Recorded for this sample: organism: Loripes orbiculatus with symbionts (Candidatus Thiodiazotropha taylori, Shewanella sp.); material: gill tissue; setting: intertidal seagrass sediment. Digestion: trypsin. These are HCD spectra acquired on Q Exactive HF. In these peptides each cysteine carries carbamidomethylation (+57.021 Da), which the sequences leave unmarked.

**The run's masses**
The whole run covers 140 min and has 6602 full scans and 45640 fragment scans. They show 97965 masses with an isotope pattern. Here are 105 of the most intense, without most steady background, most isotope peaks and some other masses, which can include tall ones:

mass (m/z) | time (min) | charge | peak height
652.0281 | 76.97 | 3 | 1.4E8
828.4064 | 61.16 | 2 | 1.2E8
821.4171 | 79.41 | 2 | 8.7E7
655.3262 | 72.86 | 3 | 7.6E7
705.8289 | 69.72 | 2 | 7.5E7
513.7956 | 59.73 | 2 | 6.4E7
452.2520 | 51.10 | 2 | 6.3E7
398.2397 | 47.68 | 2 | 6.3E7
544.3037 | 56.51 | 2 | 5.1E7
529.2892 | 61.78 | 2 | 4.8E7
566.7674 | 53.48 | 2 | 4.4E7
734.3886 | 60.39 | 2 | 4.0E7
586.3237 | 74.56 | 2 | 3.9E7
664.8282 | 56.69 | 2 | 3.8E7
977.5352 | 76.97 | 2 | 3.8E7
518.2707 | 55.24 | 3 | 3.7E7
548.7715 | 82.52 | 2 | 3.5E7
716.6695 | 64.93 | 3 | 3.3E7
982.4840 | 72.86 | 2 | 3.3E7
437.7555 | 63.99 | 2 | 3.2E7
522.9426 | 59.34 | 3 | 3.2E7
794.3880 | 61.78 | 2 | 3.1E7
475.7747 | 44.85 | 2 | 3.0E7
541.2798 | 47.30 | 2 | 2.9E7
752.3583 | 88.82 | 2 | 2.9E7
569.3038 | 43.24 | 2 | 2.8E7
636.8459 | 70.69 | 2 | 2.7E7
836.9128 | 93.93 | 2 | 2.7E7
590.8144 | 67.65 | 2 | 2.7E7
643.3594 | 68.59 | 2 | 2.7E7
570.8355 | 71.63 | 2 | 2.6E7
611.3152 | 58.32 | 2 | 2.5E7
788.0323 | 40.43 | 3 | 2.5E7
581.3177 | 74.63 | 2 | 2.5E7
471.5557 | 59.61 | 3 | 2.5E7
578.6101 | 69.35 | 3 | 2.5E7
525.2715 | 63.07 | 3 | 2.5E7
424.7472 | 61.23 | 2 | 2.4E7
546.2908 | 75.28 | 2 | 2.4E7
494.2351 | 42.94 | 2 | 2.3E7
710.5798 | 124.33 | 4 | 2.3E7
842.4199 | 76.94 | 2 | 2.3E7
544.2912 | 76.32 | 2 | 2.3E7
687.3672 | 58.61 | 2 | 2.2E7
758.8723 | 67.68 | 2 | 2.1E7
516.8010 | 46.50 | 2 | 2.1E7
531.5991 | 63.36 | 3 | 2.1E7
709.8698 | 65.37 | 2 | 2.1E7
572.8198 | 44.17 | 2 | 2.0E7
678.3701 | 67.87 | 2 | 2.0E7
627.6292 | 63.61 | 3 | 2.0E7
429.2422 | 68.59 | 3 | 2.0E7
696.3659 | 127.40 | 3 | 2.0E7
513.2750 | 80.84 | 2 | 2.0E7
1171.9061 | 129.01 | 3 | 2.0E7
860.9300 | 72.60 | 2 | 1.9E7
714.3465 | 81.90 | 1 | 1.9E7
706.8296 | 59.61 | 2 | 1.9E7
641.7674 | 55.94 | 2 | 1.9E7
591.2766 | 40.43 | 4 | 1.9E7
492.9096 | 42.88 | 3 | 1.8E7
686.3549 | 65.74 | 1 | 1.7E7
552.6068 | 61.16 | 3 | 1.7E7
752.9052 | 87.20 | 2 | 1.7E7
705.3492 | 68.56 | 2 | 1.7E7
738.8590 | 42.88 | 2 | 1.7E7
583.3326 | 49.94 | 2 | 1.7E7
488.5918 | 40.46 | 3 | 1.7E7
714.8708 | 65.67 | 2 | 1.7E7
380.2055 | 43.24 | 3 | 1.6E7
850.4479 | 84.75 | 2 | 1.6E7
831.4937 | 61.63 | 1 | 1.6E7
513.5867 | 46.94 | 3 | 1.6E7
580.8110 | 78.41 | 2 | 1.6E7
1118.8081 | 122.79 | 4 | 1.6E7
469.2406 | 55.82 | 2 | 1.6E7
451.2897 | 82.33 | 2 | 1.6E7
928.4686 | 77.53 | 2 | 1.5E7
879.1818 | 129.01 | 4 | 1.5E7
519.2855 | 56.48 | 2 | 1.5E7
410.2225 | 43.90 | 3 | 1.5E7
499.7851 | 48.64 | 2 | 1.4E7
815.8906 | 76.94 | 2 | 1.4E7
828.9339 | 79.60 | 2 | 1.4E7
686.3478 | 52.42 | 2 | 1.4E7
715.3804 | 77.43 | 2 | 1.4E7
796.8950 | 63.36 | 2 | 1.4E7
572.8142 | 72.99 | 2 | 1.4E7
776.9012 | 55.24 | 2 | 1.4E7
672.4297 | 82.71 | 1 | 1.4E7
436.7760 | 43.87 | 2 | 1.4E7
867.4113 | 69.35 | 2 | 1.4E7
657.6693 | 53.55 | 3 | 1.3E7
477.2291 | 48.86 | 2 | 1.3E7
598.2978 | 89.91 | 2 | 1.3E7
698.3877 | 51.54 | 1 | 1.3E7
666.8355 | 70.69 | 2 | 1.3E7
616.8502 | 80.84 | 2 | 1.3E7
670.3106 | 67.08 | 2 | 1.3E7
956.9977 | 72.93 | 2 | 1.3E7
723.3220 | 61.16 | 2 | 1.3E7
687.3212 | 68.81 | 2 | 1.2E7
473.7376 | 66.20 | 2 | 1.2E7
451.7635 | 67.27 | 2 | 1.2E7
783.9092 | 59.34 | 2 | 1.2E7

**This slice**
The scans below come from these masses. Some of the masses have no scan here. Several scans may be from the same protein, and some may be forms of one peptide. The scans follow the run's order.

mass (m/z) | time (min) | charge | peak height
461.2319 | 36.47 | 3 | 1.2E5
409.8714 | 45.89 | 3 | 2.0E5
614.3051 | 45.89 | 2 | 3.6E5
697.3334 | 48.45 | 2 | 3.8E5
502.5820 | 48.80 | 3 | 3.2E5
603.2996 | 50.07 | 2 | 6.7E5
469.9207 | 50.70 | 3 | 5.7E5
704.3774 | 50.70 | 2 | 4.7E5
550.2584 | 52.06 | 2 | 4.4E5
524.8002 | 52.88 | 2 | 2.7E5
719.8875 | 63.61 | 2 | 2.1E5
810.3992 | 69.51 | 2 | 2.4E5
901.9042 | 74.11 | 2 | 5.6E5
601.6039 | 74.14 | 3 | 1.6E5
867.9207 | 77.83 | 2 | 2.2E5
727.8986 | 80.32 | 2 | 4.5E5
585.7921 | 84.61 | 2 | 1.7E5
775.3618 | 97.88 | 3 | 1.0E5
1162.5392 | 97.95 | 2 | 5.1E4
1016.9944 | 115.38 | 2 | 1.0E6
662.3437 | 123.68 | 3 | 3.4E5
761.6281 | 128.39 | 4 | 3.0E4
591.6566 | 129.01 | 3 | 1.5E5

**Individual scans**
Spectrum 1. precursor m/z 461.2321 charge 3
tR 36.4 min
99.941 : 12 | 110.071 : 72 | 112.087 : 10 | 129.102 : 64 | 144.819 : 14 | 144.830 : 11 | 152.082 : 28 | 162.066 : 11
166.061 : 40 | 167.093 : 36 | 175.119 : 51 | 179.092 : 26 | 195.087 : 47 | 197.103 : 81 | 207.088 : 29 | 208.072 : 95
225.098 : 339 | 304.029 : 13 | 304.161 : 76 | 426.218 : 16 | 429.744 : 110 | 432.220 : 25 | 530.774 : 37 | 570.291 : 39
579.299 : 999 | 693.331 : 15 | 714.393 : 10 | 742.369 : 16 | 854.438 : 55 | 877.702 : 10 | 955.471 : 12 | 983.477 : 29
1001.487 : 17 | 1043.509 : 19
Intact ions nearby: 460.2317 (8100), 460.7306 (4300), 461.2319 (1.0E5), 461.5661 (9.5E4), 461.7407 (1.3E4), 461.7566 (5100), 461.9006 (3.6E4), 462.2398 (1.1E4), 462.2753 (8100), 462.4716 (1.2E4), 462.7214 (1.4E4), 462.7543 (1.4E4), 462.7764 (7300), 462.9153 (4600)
Match: unknown

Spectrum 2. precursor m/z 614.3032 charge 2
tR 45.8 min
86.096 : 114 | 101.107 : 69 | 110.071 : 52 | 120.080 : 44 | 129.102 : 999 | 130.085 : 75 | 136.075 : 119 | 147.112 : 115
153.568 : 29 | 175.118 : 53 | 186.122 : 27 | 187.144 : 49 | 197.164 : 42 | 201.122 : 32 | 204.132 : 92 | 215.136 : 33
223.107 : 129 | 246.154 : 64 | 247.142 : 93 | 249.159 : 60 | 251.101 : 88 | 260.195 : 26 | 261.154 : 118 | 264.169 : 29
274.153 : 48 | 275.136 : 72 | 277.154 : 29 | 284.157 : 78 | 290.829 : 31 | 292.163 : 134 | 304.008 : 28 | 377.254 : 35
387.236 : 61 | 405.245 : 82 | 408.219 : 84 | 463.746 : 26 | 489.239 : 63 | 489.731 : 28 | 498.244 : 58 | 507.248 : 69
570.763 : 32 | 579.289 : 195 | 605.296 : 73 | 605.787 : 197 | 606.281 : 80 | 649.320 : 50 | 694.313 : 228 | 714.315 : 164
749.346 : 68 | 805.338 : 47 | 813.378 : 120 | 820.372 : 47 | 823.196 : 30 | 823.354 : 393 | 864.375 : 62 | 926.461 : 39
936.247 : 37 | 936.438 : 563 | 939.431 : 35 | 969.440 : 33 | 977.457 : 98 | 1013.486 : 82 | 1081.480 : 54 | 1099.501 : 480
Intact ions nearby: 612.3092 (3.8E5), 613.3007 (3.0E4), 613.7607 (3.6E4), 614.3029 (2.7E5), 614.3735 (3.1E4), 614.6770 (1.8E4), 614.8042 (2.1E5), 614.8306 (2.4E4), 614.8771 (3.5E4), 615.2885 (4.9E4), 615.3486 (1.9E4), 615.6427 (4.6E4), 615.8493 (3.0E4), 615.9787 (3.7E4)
Match: KYIEDGNFGGK, almost certain
Protein: Sodium/proton-translocating pyrophosphatase (JAZ07_14875, A0A9E4KEE7, Candidatus Thiodiazotropha)
Marked peaks: Imm-L/I 86.096; a1 101.107; Imm-F 120.080; y1-H2O 129.102; y1-NH3 130.085; Imm-Y 136.075; y1 147.112; y2-H2O 186.122; y2 204.132; internal YI-CO 249.159; y3 261.154; a2 264.169; b2-H2O 274.153; b2-NH3 275.136; internal YI 277.154; b2 292.163; a3 377.254; b3-H2O 387.236; b3 405.245; y4 408.219; y6 579.289; precursor-H2O++ 605.296; precursor-NH3++ 605.787; b5 649.320; y7 694.313; y8-H2O 805.338; b7 820.372; y8 823.354; y9 936.438; b10 1081.480; y10 1099.501

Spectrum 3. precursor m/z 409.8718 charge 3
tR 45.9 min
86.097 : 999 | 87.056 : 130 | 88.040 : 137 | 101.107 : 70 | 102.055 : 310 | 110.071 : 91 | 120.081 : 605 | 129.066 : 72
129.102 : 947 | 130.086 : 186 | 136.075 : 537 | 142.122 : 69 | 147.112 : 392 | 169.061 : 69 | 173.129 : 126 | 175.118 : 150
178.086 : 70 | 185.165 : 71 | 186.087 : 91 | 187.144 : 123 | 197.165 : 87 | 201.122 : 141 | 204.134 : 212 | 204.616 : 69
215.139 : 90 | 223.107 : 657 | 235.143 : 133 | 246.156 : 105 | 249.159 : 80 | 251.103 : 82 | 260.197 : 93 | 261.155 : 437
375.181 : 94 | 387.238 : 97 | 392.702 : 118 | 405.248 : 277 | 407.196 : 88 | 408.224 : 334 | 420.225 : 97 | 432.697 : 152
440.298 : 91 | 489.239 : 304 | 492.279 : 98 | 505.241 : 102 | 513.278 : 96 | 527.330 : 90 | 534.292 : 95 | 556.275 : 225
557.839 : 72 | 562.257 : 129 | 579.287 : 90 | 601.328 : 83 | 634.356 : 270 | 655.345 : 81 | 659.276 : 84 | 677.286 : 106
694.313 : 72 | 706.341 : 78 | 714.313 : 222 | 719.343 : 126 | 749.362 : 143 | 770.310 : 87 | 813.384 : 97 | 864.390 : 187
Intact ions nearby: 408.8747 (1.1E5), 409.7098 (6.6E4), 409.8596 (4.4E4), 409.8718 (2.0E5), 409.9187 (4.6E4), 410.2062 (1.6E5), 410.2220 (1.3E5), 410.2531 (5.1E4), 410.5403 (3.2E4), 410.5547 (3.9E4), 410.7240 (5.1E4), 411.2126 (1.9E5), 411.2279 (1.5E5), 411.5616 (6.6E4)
Same neutral mass as scan 2, in a different charge state and at about the same time. The peaks in common include that scan's b3, y1, y2, y3, y4, y6 and y7.
Match: KYIEDGNFGGK, almost certain
Protein: Sodium/proton-translocating pyrophosphatase (JAZ07_14875, A0A9E4KEE7, Candidatus Thiodiazotropha)
Marked peaks: Imm-L/I 86.097; Imm-N 87.056; Imm-D 88.040; a1 101.107; Imm-E 102.055; Imm-F 120.081; y1-H2O 129.102; y1-NH3 130.086; Imm-Y 136.075; y1 147.112; y2 204.134; y4++ 204.616; y3 261.155; b3-H2O 387.238; b3 405.248; y4 408.224; y5-NH3 505.241; b4 534.292; y6-NH3 562.257; y6 579.287; y7-NH3 677.286; y7 694.313; b6 706.341

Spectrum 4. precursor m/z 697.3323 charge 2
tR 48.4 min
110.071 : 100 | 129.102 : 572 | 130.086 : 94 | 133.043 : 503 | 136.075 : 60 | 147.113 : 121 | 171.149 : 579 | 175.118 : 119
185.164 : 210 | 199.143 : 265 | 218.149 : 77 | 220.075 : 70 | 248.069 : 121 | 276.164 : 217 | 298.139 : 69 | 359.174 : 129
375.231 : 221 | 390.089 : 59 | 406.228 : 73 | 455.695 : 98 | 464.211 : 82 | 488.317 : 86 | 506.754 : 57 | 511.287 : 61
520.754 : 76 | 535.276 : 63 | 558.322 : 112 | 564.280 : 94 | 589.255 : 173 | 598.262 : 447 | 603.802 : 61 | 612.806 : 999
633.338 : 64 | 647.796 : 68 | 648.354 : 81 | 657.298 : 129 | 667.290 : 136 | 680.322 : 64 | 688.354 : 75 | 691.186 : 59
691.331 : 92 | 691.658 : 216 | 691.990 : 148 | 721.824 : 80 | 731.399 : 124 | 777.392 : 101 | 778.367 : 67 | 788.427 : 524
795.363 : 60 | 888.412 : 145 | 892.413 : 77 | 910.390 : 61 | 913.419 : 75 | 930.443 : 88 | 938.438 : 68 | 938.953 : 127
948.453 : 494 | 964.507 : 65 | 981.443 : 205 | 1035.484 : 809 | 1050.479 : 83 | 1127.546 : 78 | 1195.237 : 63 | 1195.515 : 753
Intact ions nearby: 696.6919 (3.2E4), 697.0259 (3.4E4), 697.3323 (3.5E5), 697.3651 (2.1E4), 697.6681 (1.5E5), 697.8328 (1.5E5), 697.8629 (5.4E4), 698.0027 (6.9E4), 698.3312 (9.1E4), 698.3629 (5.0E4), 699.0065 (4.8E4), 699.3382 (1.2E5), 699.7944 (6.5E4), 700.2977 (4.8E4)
Match: VVCSCGNEIVTR, almost certain
Protein: Large ribosomal subunit protein bL31 (rpmE, A0A9E4KDL2, Candidatus Thiodiazotropha)
Marked peaks: Imm-C(cam) 133.043; a2 171.149; y1 175.118; b2 199.143; internal CS-CO 220.075; internal CS 248.069; y2 276.164; b3 359.174; y3 375.231; y4 488.317; y10-H2O++ 589.255; y10++ 598.262; y11++ 647.796; y6 731.399; y7 788.427; y8-H2O 930.443; y8 948.453; y9 1035.484; y10 1195.515

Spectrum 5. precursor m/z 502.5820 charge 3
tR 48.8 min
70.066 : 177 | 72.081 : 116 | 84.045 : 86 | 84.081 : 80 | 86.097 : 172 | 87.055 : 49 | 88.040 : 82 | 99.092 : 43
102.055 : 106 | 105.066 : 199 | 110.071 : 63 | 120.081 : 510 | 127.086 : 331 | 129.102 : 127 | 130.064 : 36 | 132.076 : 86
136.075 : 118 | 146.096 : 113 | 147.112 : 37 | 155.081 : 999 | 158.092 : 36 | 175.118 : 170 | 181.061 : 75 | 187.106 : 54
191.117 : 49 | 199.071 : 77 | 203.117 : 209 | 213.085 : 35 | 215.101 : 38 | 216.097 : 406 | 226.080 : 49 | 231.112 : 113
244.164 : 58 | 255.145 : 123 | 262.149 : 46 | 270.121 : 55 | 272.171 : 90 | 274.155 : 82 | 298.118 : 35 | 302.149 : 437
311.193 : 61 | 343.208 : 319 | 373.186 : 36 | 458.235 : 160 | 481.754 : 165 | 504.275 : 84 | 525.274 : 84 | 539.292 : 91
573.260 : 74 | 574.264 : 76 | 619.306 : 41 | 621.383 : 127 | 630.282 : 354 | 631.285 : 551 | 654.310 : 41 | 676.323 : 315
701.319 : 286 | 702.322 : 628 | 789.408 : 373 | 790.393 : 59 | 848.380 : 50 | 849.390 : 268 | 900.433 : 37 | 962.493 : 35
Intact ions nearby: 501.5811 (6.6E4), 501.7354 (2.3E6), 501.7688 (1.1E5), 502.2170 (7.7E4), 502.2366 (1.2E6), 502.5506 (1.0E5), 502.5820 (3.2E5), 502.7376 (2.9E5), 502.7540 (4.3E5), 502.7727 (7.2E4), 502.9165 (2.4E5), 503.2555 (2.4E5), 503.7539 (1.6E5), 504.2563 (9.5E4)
Match: NQDVSPDEPHVIR, about even
Protein: Glutamate--tRNA ligase (gltX, A0A9E4N851, Candidatus Thiodiazotropha), if the peptide is right
Marked peaks: Imm-P 70.066; Imm-V 72.081; Imm-E-H2O 84.045; Imm-L/I 86.097; a1 87.055; Imm-D 88.040; Imm-E 102.055; Imm-H 110.071; y1-NH3 158.092; y1 175.118; b2-NH3 226.080; y5++ 311.193; y8++ 481.754; y9++ 525.274; y5 621.383; y8 962.493

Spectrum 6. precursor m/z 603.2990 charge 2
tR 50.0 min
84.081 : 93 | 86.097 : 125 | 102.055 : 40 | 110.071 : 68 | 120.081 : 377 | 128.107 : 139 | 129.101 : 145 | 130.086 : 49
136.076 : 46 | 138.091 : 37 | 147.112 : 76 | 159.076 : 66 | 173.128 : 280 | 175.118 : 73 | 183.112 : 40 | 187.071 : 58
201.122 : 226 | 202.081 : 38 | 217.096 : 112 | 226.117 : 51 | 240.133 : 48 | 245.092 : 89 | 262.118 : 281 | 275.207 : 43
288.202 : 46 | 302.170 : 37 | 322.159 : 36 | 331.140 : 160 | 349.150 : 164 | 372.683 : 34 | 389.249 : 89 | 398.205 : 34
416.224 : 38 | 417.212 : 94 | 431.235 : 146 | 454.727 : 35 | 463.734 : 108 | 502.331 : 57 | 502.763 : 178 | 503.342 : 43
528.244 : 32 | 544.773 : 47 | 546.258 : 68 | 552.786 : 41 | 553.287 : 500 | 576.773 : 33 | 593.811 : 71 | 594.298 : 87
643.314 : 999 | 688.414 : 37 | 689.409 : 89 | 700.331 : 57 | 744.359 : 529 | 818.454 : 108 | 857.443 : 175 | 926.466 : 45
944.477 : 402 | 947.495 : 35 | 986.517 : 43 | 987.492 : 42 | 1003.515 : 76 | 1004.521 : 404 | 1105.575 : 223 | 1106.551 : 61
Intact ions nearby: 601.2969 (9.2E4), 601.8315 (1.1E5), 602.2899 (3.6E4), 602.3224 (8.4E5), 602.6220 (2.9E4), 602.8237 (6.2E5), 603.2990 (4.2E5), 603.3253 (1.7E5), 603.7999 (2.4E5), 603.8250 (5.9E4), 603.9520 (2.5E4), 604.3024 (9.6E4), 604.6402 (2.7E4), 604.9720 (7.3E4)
Match: FNSLTPDQQR, almost certain
Marked peaks: Imm-L/I 86.097; Imm-F 120.081; internal SL-CO 173.128; y1 175.118; internal SL-H2O 183.112; internal SL 201.122; internal NS 202.081; b2-NH3 245.092; b2 262.118; internal SLT 302.170; y5++ 322.159; b3-H2O 331.140; b3 349.150; y6++ 372.683; y3 431.235; y8-H2O++ 463.734; y4-H2O 528.244; y4 546.258; precursor-H2O++ 594.298; y5 643.314; y6 744.359; y7 857.443; y8-H2O 926.466; y8 944.477

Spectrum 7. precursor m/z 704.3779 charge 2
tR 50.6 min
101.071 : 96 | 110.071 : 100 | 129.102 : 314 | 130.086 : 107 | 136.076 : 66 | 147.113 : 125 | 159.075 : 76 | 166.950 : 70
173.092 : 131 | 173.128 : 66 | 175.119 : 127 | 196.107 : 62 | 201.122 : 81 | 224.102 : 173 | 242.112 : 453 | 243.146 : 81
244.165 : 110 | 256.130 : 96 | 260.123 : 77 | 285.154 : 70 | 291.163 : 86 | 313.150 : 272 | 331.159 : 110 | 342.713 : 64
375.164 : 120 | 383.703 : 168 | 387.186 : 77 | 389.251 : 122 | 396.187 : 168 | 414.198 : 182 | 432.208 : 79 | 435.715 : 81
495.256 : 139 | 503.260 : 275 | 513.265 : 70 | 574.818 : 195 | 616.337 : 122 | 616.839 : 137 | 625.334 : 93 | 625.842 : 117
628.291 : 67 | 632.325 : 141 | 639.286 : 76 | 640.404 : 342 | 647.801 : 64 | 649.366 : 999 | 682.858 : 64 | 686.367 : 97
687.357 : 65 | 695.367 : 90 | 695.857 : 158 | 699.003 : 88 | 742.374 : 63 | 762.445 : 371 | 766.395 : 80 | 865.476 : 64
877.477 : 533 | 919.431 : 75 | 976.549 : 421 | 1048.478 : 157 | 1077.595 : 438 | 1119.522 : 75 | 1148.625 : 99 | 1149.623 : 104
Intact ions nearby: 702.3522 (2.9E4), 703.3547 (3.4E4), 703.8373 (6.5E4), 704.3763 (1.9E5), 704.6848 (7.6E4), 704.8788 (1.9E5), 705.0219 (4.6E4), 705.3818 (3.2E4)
Match: GTTATVDIPYNKK, almost certain
Protein: Lipoprotein (JAZ07_02550, A0A9E4K9Z7, Candidatus Thiodiazotropha)
Marked peaks: y1-H2O 129.102; y1-NH3 130.086; Imm-Y 136.076; y1 147.113; b2 159.075; internal TA 173.092; internal TV-CO 173.128; internal TV 201.122; b3-H2O 242.112; internal NK 243.146; b3 260.123; b4-H2O 313.150; b4 331.159; internal PYN 375.164; internal ATVD 387.186; y3 389.251; b5-H2O 414.198; b5 432.208; internal PYNK 503.260; b6-H2O 513.265; y10++ 574.818; y11-H2O++ 616.337; y11-NH3++ 616.839; y11++ 625.334; b7-H2O 628.291; y5 649.366; precursor-H2O++ 695.367; precursor-NH3++ 695.857; y6 762.445; y7 877.477; y8 976.549; y9 1077.595; y10 1148.625; y10 iso1 1149.623

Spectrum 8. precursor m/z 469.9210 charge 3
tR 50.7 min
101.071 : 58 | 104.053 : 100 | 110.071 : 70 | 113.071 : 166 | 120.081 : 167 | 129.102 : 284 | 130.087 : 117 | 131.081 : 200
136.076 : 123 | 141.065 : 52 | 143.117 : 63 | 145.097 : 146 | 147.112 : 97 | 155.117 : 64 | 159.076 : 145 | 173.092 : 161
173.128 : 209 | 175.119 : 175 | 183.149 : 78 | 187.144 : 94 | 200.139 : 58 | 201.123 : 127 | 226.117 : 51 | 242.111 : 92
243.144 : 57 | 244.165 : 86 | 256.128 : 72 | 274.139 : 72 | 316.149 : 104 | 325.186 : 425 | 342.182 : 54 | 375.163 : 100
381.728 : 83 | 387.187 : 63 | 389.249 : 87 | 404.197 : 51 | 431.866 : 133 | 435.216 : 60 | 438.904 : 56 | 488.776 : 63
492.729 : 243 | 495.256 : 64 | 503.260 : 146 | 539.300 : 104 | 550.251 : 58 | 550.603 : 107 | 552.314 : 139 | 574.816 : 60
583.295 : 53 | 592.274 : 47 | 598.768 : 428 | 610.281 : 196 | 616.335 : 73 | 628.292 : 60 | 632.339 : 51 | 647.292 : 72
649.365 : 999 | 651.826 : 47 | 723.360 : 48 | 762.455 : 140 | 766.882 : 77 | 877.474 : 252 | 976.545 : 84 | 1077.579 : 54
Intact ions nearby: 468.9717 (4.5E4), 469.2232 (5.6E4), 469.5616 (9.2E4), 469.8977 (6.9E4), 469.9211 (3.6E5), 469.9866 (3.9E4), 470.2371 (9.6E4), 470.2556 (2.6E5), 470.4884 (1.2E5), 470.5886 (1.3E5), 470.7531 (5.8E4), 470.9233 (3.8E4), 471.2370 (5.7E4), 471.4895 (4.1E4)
The same neutral mass as scan 7, in a different charge state and at about the same time. Shared peaks include that scan's y1, y3, y5, y6, y7, y8, y9 and y10++.
Match: GTTATVDIPYNKK, almost certain
Protein: Lipoprotein (JAZ07_02550, A0A9E4K9Z7, Candidatus Thiodiazotropha)
Marked peaks: y1-H2O 129.102; y1-NH3 130.087; a2 131.081; Imm-Y 136.076; b2-H2O 141.065; internal TA-CO 145.097; y1 147.112; b2 159.076; internal TA 173.092; internal TV-CO 173.128; internal TV 201.123; b3-H2O 242.111; internal NK 243.144; internal TTA-H2O 256.128; internal TTA 274.139; internal TVD 316.149; y5++ 325.186; internal PYN 375.163; y6++ 381.728; internal ATVD 387.187; y3 389.249; y8++ 488.776; internal PYNK 503.260; y9++ 539.300; y4 552.314; y10++ 574.816; y11-H2O++ 616.335; b7-H2O 628.292; y5-NH3 632.339; y5 649.365; y6 762.455; y7 877.474; y8 976.545; y9 1077.579

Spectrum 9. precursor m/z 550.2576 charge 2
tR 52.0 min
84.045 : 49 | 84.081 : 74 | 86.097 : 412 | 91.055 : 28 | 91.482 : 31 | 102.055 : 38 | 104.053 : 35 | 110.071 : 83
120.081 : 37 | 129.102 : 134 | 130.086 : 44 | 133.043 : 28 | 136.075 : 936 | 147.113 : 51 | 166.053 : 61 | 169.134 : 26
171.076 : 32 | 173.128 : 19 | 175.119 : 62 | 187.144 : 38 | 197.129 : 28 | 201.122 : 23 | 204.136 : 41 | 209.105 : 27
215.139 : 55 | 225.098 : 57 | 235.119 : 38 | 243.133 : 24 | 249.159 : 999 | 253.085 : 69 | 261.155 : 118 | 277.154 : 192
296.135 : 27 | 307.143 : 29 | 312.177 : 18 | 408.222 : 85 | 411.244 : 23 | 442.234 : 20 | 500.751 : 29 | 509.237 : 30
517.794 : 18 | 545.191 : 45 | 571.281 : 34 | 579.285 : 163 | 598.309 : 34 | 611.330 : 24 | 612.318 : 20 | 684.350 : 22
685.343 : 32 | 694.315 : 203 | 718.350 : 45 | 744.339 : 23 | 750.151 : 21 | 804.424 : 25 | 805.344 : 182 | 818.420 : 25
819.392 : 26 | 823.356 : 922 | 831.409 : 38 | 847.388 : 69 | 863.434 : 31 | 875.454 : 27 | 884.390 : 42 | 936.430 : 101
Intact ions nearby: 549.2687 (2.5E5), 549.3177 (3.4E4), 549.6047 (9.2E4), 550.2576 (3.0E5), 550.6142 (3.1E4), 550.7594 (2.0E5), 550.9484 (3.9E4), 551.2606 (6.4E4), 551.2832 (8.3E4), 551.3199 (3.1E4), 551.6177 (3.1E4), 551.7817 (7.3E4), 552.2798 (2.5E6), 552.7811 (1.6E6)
Relative to scan 2, the neutral mass is about 128.09 Da lighter. Shared peaks include that scan's y1, y2, y3, y4, y6, y7, y8 and y9. Moved by the same mass: scan 2's b3 to 277.154 (b2 here).
Match: YIEDGNFGGK, almost certain
Protein: Sodium/proton-translocating pyrophosphatase (JAZ07_14875, A0A9E4KEE7, Candidatus Thiodiazotropha)
Marked peaks: Imm-E-H2O 84.045; Imm-K-NH3 84.081; Imm-L/I 86.097; Imm-E 102.055; Imm-F 120.081; y1-H2O 129.102; y1-NH3 130.086; Imm-Y 136.075; y1 147.113; y2 204.136; internal IE-CO 215.139; internal IE 243.133; a2 249.159; y3 261.155; b2 277.154; y4 408.222; y6 579.285; y7 694.315; y8-H2O 805.344; y8 823.356; y9 936.430

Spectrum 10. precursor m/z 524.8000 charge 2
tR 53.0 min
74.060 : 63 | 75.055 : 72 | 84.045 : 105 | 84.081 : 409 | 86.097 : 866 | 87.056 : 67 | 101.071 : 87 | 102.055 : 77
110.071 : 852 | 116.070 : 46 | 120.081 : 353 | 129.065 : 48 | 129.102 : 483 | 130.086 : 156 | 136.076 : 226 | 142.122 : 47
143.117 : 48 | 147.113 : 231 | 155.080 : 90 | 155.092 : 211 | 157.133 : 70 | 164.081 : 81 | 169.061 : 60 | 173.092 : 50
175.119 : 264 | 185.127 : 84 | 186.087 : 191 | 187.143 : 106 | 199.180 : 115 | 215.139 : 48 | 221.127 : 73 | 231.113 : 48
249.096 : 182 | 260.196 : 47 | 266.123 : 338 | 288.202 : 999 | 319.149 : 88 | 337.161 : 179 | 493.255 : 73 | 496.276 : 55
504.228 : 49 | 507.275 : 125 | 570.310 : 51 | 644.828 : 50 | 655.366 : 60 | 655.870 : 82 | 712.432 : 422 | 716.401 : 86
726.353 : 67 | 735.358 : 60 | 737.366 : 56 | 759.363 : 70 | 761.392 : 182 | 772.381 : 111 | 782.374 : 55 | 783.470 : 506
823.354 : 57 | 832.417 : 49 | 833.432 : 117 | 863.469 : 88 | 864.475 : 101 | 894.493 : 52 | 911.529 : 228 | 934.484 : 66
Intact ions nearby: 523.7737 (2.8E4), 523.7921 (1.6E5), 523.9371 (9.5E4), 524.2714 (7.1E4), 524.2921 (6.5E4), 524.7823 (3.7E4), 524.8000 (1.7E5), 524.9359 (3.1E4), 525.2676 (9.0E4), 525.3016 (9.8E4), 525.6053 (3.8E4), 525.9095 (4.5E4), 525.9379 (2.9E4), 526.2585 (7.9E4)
Match: HQAPVIDIR, more likely than not
Protein: AAA family ATPase (KME65_06000, A0A944M780, Candidatus Thiodiazotropha), if the peptide is right
Marked peaks: Imm-Q-NH3 84.045; Imm-L/I 86.097; Imm-Q 101.071; Imm-H 110.071; y1 175.119; b2-NH3 249.096; b2 266.123; y2 288.202; b3-H2O 319.149; b3 337.161; y6 712.432; b7 761.392; y7 783.470; y8-NH3 894.493; y8 911.529

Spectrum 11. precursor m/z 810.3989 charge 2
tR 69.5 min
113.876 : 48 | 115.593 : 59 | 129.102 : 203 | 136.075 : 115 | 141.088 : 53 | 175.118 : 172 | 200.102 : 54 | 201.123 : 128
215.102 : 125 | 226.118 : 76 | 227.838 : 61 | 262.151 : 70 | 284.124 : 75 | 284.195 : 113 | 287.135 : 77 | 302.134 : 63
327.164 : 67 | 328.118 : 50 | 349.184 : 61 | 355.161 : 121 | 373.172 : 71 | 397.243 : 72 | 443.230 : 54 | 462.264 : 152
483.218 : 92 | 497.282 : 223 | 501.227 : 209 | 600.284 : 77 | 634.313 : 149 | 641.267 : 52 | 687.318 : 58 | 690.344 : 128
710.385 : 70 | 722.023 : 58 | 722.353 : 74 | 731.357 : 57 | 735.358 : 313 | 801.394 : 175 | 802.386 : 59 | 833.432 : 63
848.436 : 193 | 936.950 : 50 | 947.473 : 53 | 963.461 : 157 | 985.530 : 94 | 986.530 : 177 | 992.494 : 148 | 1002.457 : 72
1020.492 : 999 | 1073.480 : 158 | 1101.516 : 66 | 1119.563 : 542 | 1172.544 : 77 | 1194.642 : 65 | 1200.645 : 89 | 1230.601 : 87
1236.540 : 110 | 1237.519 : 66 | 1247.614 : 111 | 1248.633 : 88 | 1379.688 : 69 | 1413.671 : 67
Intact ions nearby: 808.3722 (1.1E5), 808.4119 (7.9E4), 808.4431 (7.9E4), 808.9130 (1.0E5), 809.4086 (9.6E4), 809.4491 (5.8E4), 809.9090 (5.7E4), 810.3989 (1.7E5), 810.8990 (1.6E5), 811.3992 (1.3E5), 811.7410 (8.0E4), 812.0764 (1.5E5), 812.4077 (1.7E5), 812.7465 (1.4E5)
Match: VDSAQVGDITGDISSR, almost certain
Marked peaks: y1 175.118; internal AQ 200.102; internal IS 201.123; b2 215.102; y2 262.151; b3-H2O 284.124; internal SAQ 287.135; b3 302.134; y3 349.184; b4-H2O 355.161; b4 373.172; y4 462.264; b5-H2O 483.218; b5 501.227; y6 634.313; y7 735.358; precursor-H2O++ 801.394; y8 848.436; y9 963.461; y10 1020.492; y11 1119.563; y12-NH3 1230.601; y12 1247.614

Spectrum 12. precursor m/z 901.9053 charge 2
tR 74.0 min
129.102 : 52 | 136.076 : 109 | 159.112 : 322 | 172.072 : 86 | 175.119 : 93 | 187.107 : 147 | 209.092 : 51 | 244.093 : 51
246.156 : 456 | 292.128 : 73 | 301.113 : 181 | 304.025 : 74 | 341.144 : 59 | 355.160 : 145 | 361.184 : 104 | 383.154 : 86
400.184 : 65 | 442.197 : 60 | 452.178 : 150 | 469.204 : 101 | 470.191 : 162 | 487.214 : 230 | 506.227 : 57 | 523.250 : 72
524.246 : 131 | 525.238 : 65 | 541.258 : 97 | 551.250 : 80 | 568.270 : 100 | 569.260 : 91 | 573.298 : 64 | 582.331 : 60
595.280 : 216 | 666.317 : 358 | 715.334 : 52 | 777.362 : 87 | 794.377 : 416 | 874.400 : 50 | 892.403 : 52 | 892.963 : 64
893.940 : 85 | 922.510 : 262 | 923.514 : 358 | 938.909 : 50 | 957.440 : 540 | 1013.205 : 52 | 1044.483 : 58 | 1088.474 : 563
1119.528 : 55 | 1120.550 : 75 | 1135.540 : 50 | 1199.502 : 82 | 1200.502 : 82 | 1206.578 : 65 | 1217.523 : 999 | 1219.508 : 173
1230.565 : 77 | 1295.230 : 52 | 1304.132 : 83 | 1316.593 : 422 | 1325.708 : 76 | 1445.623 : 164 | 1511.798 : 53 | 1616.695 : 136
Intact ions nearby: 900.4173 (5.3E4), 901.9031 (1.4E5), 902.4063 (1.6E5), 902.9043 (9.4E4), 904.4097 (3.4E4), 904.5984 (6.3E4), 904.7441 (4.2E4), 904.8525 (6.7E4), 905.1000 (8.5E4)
Match: SVGNEVEMYQAAYDAR, almost certain
Protein: AAA family ATPase (JAZ07_12190, A0A9E4KCD4, Candidatus Thiodiazotropha)
Marked peaks: Imm-Y 136.076; a2 159.112; internal GN 172.072; y1 175.119; b2 187.107; internal NE 244.093; y2 246.156; internal YQ 292.128; internal GNE 301.113; b4-NH3 341.144; y3 361.184; internal VGNE 400.184; b5-H2O 469.204; b5-NH3 470.191; b5 487.214; y4 524.246; b6-H2O 568.270; b6-NH3 569.260; y5 595.280; y6 666.317; y7 794.377; y8 957.440; y9 1088.474; y10-H2O 1199.502; y10-NH3 1200.502; y10 1217.523; y11 1316.593; y12 1445.623; y14 1616.695

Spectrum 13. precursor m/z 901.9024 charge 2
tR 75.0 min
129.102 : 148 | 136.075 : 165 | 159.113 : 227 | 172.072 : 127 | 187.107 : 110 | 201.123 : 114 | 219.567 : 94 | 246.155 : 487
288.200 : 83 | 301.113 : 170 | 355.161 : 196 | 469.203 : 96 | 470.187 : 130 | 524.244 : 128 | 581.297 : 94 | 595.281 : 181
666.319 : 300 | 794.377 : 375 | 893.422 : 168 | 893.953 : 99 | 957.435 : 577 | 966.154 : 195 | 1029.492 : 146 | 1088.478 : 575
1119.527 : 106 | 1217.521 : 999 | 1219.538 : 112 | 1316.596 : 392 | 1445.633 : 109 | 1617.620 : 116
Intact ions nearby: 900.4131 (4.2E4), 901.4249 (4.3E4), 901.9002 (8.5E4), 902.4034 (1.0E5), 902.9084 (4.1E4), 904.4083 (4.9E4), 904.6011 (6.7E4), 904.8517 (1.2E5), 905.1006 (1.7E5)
The same precursor as scan 12. Shared peaks include that scan's y5, y6, y7, y8, y9, y10, y11 and y12.
Match: SVGNEVEMYQAAYDAR, almost certain
Protein: AAA family ATPase (JAZ07_12190, A0A9E4KCD4, Candidatus Thiodiazotropha)
Marked peaks: Imm-Y 136.075; a2 159.113; internal GN 172.072; b2 187.107; y2 246.155; internal GNE 301.113; b5-H2O 469.203; b5-NH3 470.187; y4 524.244; y5 595.281; y6 666.319; y7 794.377; y8 957.435; y9 1088.478; y10 1217.521; y11 1316.596; y12 1445.633

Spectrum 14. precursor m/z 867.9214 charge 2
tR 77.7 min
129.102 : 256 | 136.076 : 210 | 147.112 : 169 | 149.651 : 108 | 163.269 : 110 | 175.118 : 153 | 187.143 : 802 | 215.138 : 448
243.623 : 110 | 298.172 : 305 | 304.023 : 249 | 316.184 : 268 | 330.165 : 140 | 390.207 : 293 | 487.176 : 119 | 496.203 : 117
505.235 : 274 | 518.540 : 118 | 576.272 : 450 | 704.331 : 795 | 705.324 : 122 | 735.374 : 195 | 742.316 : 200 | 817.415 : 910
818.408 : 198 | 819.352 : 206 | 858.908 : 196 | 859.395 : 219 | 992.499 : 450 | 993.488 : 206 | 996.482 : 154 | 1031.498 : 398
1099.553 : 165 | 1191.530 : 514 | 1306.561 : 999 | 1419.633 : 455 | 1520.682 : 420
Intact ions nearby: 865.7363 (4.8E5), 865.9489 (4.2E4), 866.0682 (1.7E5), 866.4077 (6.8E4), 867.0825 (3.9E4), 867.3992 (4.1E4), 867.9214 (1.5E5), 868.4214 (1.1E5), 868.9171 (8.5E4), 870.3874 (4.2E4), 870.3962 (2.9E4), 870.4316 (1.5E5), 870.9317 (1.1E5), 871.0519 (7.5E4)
Match: TITLDCDVIQADGGTR, almost certain
Protein: Ribonuclease PH (rph, A0A9E4U1W7, Candidatus Thiodiazotropha)
Marked peaks: y1 175.118; a2 187.143; b2 215.138; b3-H2O 298.172; b3 316.184; internal TLD 330.165; y4 390.207; y5 505.235; y6 576.272; b6 704.331; y8 817.415; b7 819.352; precursor-H2O++ 858.908; precursor-NH3++ 859.395; b9 1031.498; y11 1191.530; y12 1306.561; y13 1419.633; y14 1520.682

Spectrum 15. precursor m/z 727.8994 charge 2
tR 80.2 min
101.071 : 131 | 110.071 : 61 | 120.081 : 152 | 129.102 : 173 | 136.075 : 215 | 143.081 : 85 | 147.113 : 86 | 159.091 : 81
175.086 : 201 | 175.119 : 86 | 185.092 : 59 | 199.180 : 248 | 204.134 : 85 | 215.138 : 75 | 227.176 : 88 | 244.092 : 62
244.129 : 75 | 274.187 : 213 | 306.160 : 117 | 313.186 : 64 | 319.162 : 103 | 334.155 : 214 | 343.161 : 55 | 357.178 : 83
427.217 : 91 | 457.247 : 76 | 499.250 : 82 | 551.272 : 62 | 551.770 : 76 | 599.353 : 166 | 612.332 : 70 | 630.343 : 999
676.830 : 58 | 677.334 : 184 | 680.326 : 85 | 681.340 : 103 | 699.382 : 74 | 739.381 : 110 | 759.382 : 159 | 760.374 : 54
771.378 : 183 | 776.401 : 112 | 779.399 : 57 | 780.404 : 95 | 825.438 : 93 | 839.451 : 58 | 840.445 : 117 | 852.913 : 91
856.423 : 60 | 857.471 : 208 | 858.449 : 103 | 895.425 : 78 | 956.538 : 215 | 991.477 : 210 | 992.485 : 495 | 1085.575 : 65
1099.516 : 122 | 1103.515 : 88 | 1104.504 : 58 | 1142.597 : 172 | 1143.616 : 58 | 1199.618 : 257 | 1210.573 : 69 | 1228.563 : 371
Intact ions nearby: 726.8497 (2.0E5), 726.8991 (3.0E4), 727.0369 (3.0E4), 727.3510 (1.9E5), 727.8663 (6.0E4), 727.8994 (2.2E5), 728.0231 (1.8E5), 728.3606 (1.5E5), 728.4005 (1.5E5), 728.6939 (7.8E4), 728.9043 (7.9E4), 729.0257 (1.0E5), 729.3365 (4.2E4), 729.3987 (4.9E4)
Match: AALGGEVQVPTLDGK, almost certain
Marked peaks: Imm-Q 101.071; y1-H2O 129.102; b2 143.081; y1 147.113; y2 204.134; internal GGE 244.092; b4 313.186; y3 319.162; internal GGEV 343.161; internal EVQ 357.178; internal PTLD 427.217; b6 499.250; y6-H2O 612.332; y6 630.343; b9 825.438; y8-H2O 839.451; y8-NH3 840.445; y8 857.471; y9 956.538; y10 1085.575; y11 1142.597; y12 1199.618

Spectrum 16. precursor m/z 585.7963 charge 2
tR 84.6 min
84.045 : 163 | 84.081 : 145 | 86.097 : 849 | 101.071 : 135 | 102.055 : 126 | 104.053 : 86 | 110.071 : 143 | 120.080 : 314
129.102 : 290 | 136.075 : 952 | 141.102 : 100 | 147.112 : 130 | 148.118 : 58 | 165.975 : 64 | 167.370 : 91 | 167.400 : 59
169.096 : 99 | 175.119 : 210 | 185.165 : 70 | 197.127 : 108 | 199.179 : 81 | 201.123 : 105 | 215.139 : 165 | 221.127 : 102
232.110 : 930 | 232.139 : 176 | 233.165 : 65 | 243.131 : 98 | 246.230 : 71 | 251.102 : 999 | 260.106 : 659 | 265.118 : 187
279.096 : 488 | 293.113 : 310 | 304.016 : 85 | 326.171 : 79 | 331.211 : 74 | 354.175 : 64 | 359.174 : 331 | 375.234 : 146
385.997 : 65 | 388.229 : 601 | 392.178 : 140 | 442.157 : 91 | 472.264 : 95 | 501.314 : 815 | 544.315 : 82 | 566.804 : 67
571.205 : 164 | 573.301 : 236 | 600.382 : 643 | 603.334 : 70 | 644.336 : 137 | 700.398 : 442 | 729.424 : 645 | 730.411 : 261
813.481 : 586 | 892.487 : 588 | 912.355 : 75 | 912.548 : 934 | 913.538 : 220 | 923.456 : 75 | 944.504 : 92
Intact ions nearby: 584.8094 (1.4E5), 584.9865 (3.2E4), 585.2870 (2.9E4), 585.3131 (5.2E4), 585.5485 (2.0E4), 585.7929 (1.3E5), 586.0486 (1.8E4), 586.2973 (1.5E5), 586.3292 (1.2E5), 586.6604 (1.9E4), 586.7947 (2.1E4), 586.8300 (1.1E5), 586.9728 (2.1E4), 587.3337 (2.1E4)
Match: DYYEVLGVGR, almost certain
Protein: Chaperone protein DnaJ (dnaJ_1, A0A2T3GZH0, Shewanella algae)
Marked peaks: Imm-E-H2O 84.045; Imm-L/I 86.097; Imm-E 102.055; Imm-Y 136.075; y1 175.119; y2 232.139; a2 251.102; internal YE-CO 265.118; b2 279.096; internal YE 293.113; y3 331.211; y4 388.229; internal YEV 392.178; b3 442.157; y5 501.314; b4 571.205; y6 600.382; y7 729.424; y8 892.487

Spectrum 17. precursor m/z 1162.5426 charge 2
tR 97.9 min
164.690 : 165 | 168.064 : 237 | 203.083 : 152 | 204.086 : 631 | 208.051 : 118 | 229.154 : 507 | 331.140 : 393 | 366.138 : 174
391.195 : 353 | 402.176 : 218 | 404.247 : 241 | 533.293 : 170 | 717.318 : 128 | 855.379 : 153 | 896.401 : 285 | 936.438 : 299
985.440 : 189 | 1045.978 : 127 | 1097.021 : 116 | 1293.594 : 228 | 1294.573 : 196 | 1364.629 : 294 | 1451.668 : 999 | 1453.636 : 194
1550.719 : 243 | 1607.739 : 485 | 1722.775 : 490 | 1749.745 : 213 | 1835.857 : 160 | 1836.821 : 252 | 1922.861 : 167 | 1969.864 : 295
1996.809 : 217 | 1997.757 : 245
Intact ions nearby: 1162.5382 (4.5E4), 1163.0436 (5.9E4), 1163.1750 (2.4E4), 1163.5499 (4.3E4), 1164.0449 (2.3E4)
Match: MAQASLDGVSADEINSMAEAVSK, almost certain
Protein: Uncharacterized protein (JAZ07_14205, A0A9E4P3A0, Candidatus Thiodiazotropha)
Marked peaks: b2 203.083; b3 331.140; b4 402.176; y4 404.247; y5 533.293; b7 717.318; y9 936.438; y22++ 1097.021; y12 1293.594; y13 1364.629; y14 1451.668; y15 1550.719; y16 1607.739; y17 1722.775; y18 1835.857; y19 1922.861

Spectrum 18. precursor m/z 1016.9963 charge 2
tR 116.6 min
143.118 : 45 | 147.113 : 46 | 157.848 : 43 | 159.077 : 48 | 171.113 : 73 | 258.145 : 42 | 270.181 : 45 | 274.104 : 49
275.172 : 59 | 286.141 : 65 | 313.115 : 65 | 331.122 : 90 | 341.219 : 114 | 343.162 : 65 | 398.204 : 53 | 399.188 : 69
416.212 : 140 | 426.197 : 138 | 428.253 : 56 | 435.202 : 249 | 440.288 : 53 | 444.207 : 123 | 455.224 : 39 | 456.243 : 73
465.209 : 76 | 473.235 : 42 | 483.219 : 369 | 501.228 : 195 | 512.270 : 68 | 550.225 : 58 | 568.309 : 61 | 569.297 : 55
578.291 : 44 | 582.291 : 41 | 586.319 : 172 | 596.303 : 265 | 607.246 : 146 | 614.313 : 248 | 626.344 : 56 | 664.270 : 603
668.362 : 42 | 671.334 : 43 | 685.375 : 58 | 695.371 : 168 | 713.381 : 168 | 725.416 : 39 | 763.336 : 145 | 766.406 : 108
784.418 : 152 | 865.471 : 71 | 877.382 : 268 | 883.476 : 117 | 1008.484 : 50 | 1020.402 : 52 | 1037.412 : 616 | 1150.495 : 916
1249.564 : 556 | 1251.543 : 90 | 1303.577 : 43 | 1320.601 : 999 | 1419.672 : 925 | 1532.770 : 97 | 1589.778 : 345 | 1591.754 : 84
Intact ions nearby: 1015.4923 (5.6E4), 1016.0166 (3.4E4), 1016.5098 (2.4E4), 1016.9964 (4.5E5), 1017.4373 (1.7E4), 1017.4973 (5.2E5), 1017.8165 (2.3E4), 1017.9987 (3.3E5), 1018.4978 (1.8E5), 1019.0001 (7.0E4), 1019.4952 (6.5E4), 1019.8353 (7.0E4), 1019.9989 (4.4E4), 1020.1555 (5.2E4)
Match: no peptide assigned

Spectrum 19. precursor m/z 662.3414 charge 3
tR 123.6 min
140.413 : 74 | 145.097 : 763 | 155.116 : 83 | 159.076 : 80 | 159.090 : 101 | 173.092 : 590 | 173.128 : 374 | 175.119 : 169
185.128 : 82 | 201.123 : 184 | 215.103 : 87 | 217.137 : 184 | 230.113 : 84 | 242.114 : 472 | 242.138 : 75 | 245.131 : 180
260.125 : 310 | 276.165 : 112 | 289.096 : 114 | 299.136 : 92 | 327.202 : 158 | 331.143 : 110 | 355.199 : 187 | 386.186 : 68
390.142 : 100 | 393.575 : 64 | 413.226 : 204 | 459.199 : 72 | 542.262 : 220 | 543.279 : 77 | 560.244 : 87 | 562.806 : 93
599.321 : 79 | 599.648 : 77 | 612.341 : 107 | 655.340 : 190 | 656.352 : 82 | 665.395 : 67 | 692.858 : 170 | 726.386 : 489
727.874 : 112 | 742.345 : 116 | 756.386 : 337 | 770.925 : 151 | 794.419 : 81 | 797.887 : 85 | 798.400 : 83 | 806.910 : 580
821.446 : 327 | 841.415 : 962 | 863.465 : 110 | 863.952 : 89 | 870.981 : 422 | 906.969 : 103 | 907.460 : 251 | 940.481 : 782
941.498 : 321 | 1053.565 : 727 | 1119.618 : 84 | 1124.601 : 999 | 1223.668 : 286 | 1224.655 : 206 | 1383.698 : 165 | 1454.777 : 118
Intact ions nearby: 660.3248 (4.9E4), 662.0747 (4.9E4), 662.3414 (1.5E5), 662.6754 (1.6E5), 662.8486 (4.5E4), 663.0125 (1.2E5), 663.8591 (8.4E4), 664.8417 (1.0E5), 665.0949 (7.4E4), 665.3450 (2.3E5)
Match: TASITGACVALVDAIEHTR, almost certain
Protein: Ribonuclease PH (rph, A0A9E4U1W7, Candidatus Thiodiazotropha)
Marked peaks: a2 145.097; internal AS 159.076; b2 173.092; internal SI-CO 173.128; y1 175.119; internal AL 185.128; internal SI 201.123; internal VD 215.103; internal TGA 230.113; b3-H2O 242.114; b3 260.125; y2 276.165; internal GAC 289.096; internal ACV 331.143; b4-H2O 355.199; internal TGAC 390.142; y3 413.226; y4 542.262; y10++ 562.806; y11++ 612.341; y6 726.386; y13++ 727.874; y14++ 756.386; y15-NH3++ 798.400; y15++ 806.910; y7 841.415; y16++ 863.465; y17++ 906.969; y8 940.481; y9 1053.565; y10 1124.601; y11 1223.668; y12 1383.698

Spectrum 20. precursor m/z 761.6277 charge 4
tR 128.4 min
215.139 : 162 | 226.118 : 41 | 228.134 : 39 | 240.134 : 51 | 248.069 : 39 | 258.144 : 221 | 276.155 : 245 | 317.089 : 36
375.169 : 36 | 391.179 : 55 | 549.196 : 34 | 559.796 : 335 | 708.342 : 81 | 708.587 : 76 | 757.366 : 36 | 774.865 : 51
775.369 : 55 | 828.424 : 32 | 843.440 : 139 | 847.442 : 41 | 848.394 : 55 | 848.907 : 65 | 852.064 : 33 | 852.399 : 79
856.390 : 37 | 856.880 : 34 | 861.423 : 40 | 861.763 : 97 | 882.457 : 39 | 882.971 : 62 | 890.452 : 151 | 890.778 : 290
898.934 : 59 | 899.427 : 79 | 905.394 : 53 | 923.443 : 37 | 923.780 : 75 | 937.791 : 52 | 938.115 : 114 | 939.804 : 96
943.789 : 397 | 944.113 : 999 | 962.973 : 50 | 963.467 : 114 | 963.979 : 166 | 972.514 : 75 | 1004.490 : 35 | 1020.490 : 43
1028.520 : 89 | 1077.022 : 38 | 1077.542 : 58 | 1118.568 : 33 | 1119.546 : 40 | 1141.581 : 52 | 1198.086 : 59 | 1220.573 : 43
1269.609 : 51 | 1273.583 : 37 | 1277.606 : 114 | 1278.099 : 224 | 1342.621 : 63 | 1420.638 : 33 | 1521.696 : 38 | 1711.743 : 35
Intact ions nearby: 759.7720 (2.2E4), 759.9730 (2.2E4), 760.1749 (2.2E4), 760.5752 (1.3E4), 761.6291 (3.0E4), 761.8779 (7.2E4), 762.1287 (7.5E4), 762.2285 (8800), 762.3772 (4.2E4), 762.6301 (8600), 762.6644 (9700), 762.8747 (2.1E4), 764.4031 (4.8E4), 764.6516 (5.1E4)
Match: no confident match

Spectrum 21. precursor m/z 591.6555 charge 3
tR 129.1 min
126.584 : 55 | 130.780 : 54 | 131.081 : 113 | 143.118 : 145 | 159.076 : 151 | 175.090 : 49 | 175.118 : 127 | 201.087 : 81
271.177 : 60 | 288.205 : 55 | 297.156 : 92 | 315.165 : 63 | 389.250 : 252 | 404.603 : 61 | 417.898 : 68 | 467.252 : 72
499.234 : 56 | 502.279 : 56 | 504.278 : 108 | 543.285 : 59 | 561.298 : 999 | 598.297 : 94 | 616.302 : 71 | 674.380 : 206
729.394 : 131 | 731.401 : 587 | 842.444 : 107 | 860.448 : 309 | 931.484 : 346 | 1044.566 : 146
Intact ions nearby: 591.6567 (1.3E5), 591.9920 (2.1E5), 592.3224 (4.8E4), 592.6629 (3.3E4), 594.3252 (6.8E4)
Match: SAVGLGMLLAEGIGDTLR, almost certain
Protein: 4-hydroxy-3-methylbut-2-en-1-yl diphosphate synthase (flavodoxin) (ispG, A0A380C7C0, Shewanella algae)
Marked peaks: a2 131.081; b2 159.076; y1 175.118; internal AE 201.087; y2-NH3 271.177; y2 288.205; b4-H2O 297.156; b4 315.165; y3 389.250; y4 504.278; y5-H2O 543.285; y5 561.298; b7-H2O 598.297; y6 674.380; b8 729.394; y7 731.401; y8-H2O 842.444; y8 860.448; y9 931.484; y10 1044.566

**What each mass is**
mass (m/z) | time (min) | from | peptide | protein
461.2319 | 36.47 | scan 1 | unlabelled | -
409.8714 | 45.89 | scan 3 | KYIEDGNFGGK | Sodium/proton-translocating pyrophosphatase (A0A9E4KEE7)
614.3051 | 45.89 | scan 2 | KYIEDGNFGGK | Sodium/proton-translocating pyrophosphatase (A0A9E4KEE7)
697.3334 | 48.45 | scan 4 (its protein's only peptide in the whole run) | VVCSCGNEIVTR | rpmE (rests on one peptide)
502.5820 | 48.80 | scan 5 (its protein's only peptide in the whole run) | NQDVSPDEPHVIR (only a guess) | gltX, if the peptide is right (rests on one peptide)
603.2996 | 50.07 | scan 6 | FNSLTPDQQR | -
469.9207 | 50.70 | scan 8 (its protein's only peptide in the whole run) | GTTATVDIPYNKK | Lipoprotein (A0A9E4K9Z7) (rests on one peptide)
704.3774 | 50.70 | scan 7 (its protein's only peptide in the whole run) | GTTATVDIPYNKK | Lipoprotein (A0A9E4K9Z7) (rests on one peptide)
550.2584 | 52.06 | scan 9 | YIEDGNFGGK | Sodium/proton-translocating pyrophosphatase (A0A9E4KEE7)
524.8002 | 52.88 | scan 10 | HQAPVIDIR (uncertain) | AAA family ATPase (A0A944M780), if the peptide is right
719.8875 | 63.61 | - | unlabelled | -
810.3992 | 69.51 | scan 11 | VDSAQVGDITGDISSR | -
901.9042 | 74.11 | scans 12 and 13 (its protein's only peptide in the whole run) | SVGNEVEMYQAAYDAR | AAA family ATPase (A0A9E4KCD4) (rests on one peptide)
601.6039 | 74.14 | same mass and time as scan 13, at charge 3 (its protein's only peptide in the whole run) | SVGNEVEMYQAAYDAR | AAA family ATPase (A0A9E4KCD4) (rests on one peptide)
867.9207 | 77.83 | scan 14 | TITLDCDVIQADGGTR | rph
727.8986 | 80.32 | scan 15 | AALGGEVQVPTLDGK | -
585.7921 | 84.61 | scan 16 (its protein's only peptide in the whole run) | DYYEVLGVGR | Chaperone protein DnaJ (A0A2T3GZH0) (rests on one peptide)
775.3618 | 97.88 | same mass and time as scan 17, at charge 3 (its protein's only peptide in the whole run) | MAQASLDGVSADEINSMAEAVSK | Uncharacterized protein (A0A9E4P3A0) (rests on one peptide)
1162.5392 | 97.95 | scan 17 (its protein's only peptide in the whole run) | MAQASLDGVSADEINSMAEAVSK | Uncharacterized protein (A0A9E4P3A0) (rests on one peptide)
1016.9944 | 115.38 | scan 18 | unlabelled | -
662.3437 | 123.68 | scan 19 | TASITGACVALVDAIEHTR | rph
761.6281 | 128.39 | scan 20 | unlabelled | -
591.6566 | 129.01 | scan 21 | SAVGLGMLLAEGIGDTLR | ispG

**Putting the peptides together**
- Scans 2, 3 and 9: 2 peptides of Sodium/proton-translocating pyrophosphatase (JAZ07_14875, A0A9E4KEE7, Candidatus Thiodiazotropha). These scans cover residues 66-76 of its 120 residues.
- Scans 14 and 19: 2 peptides of Ribonuclease PH (rph, A0A9E4U1W7, Candidatus Thiodiazotropha). These scans cover residues 111-145 of its 238 residues.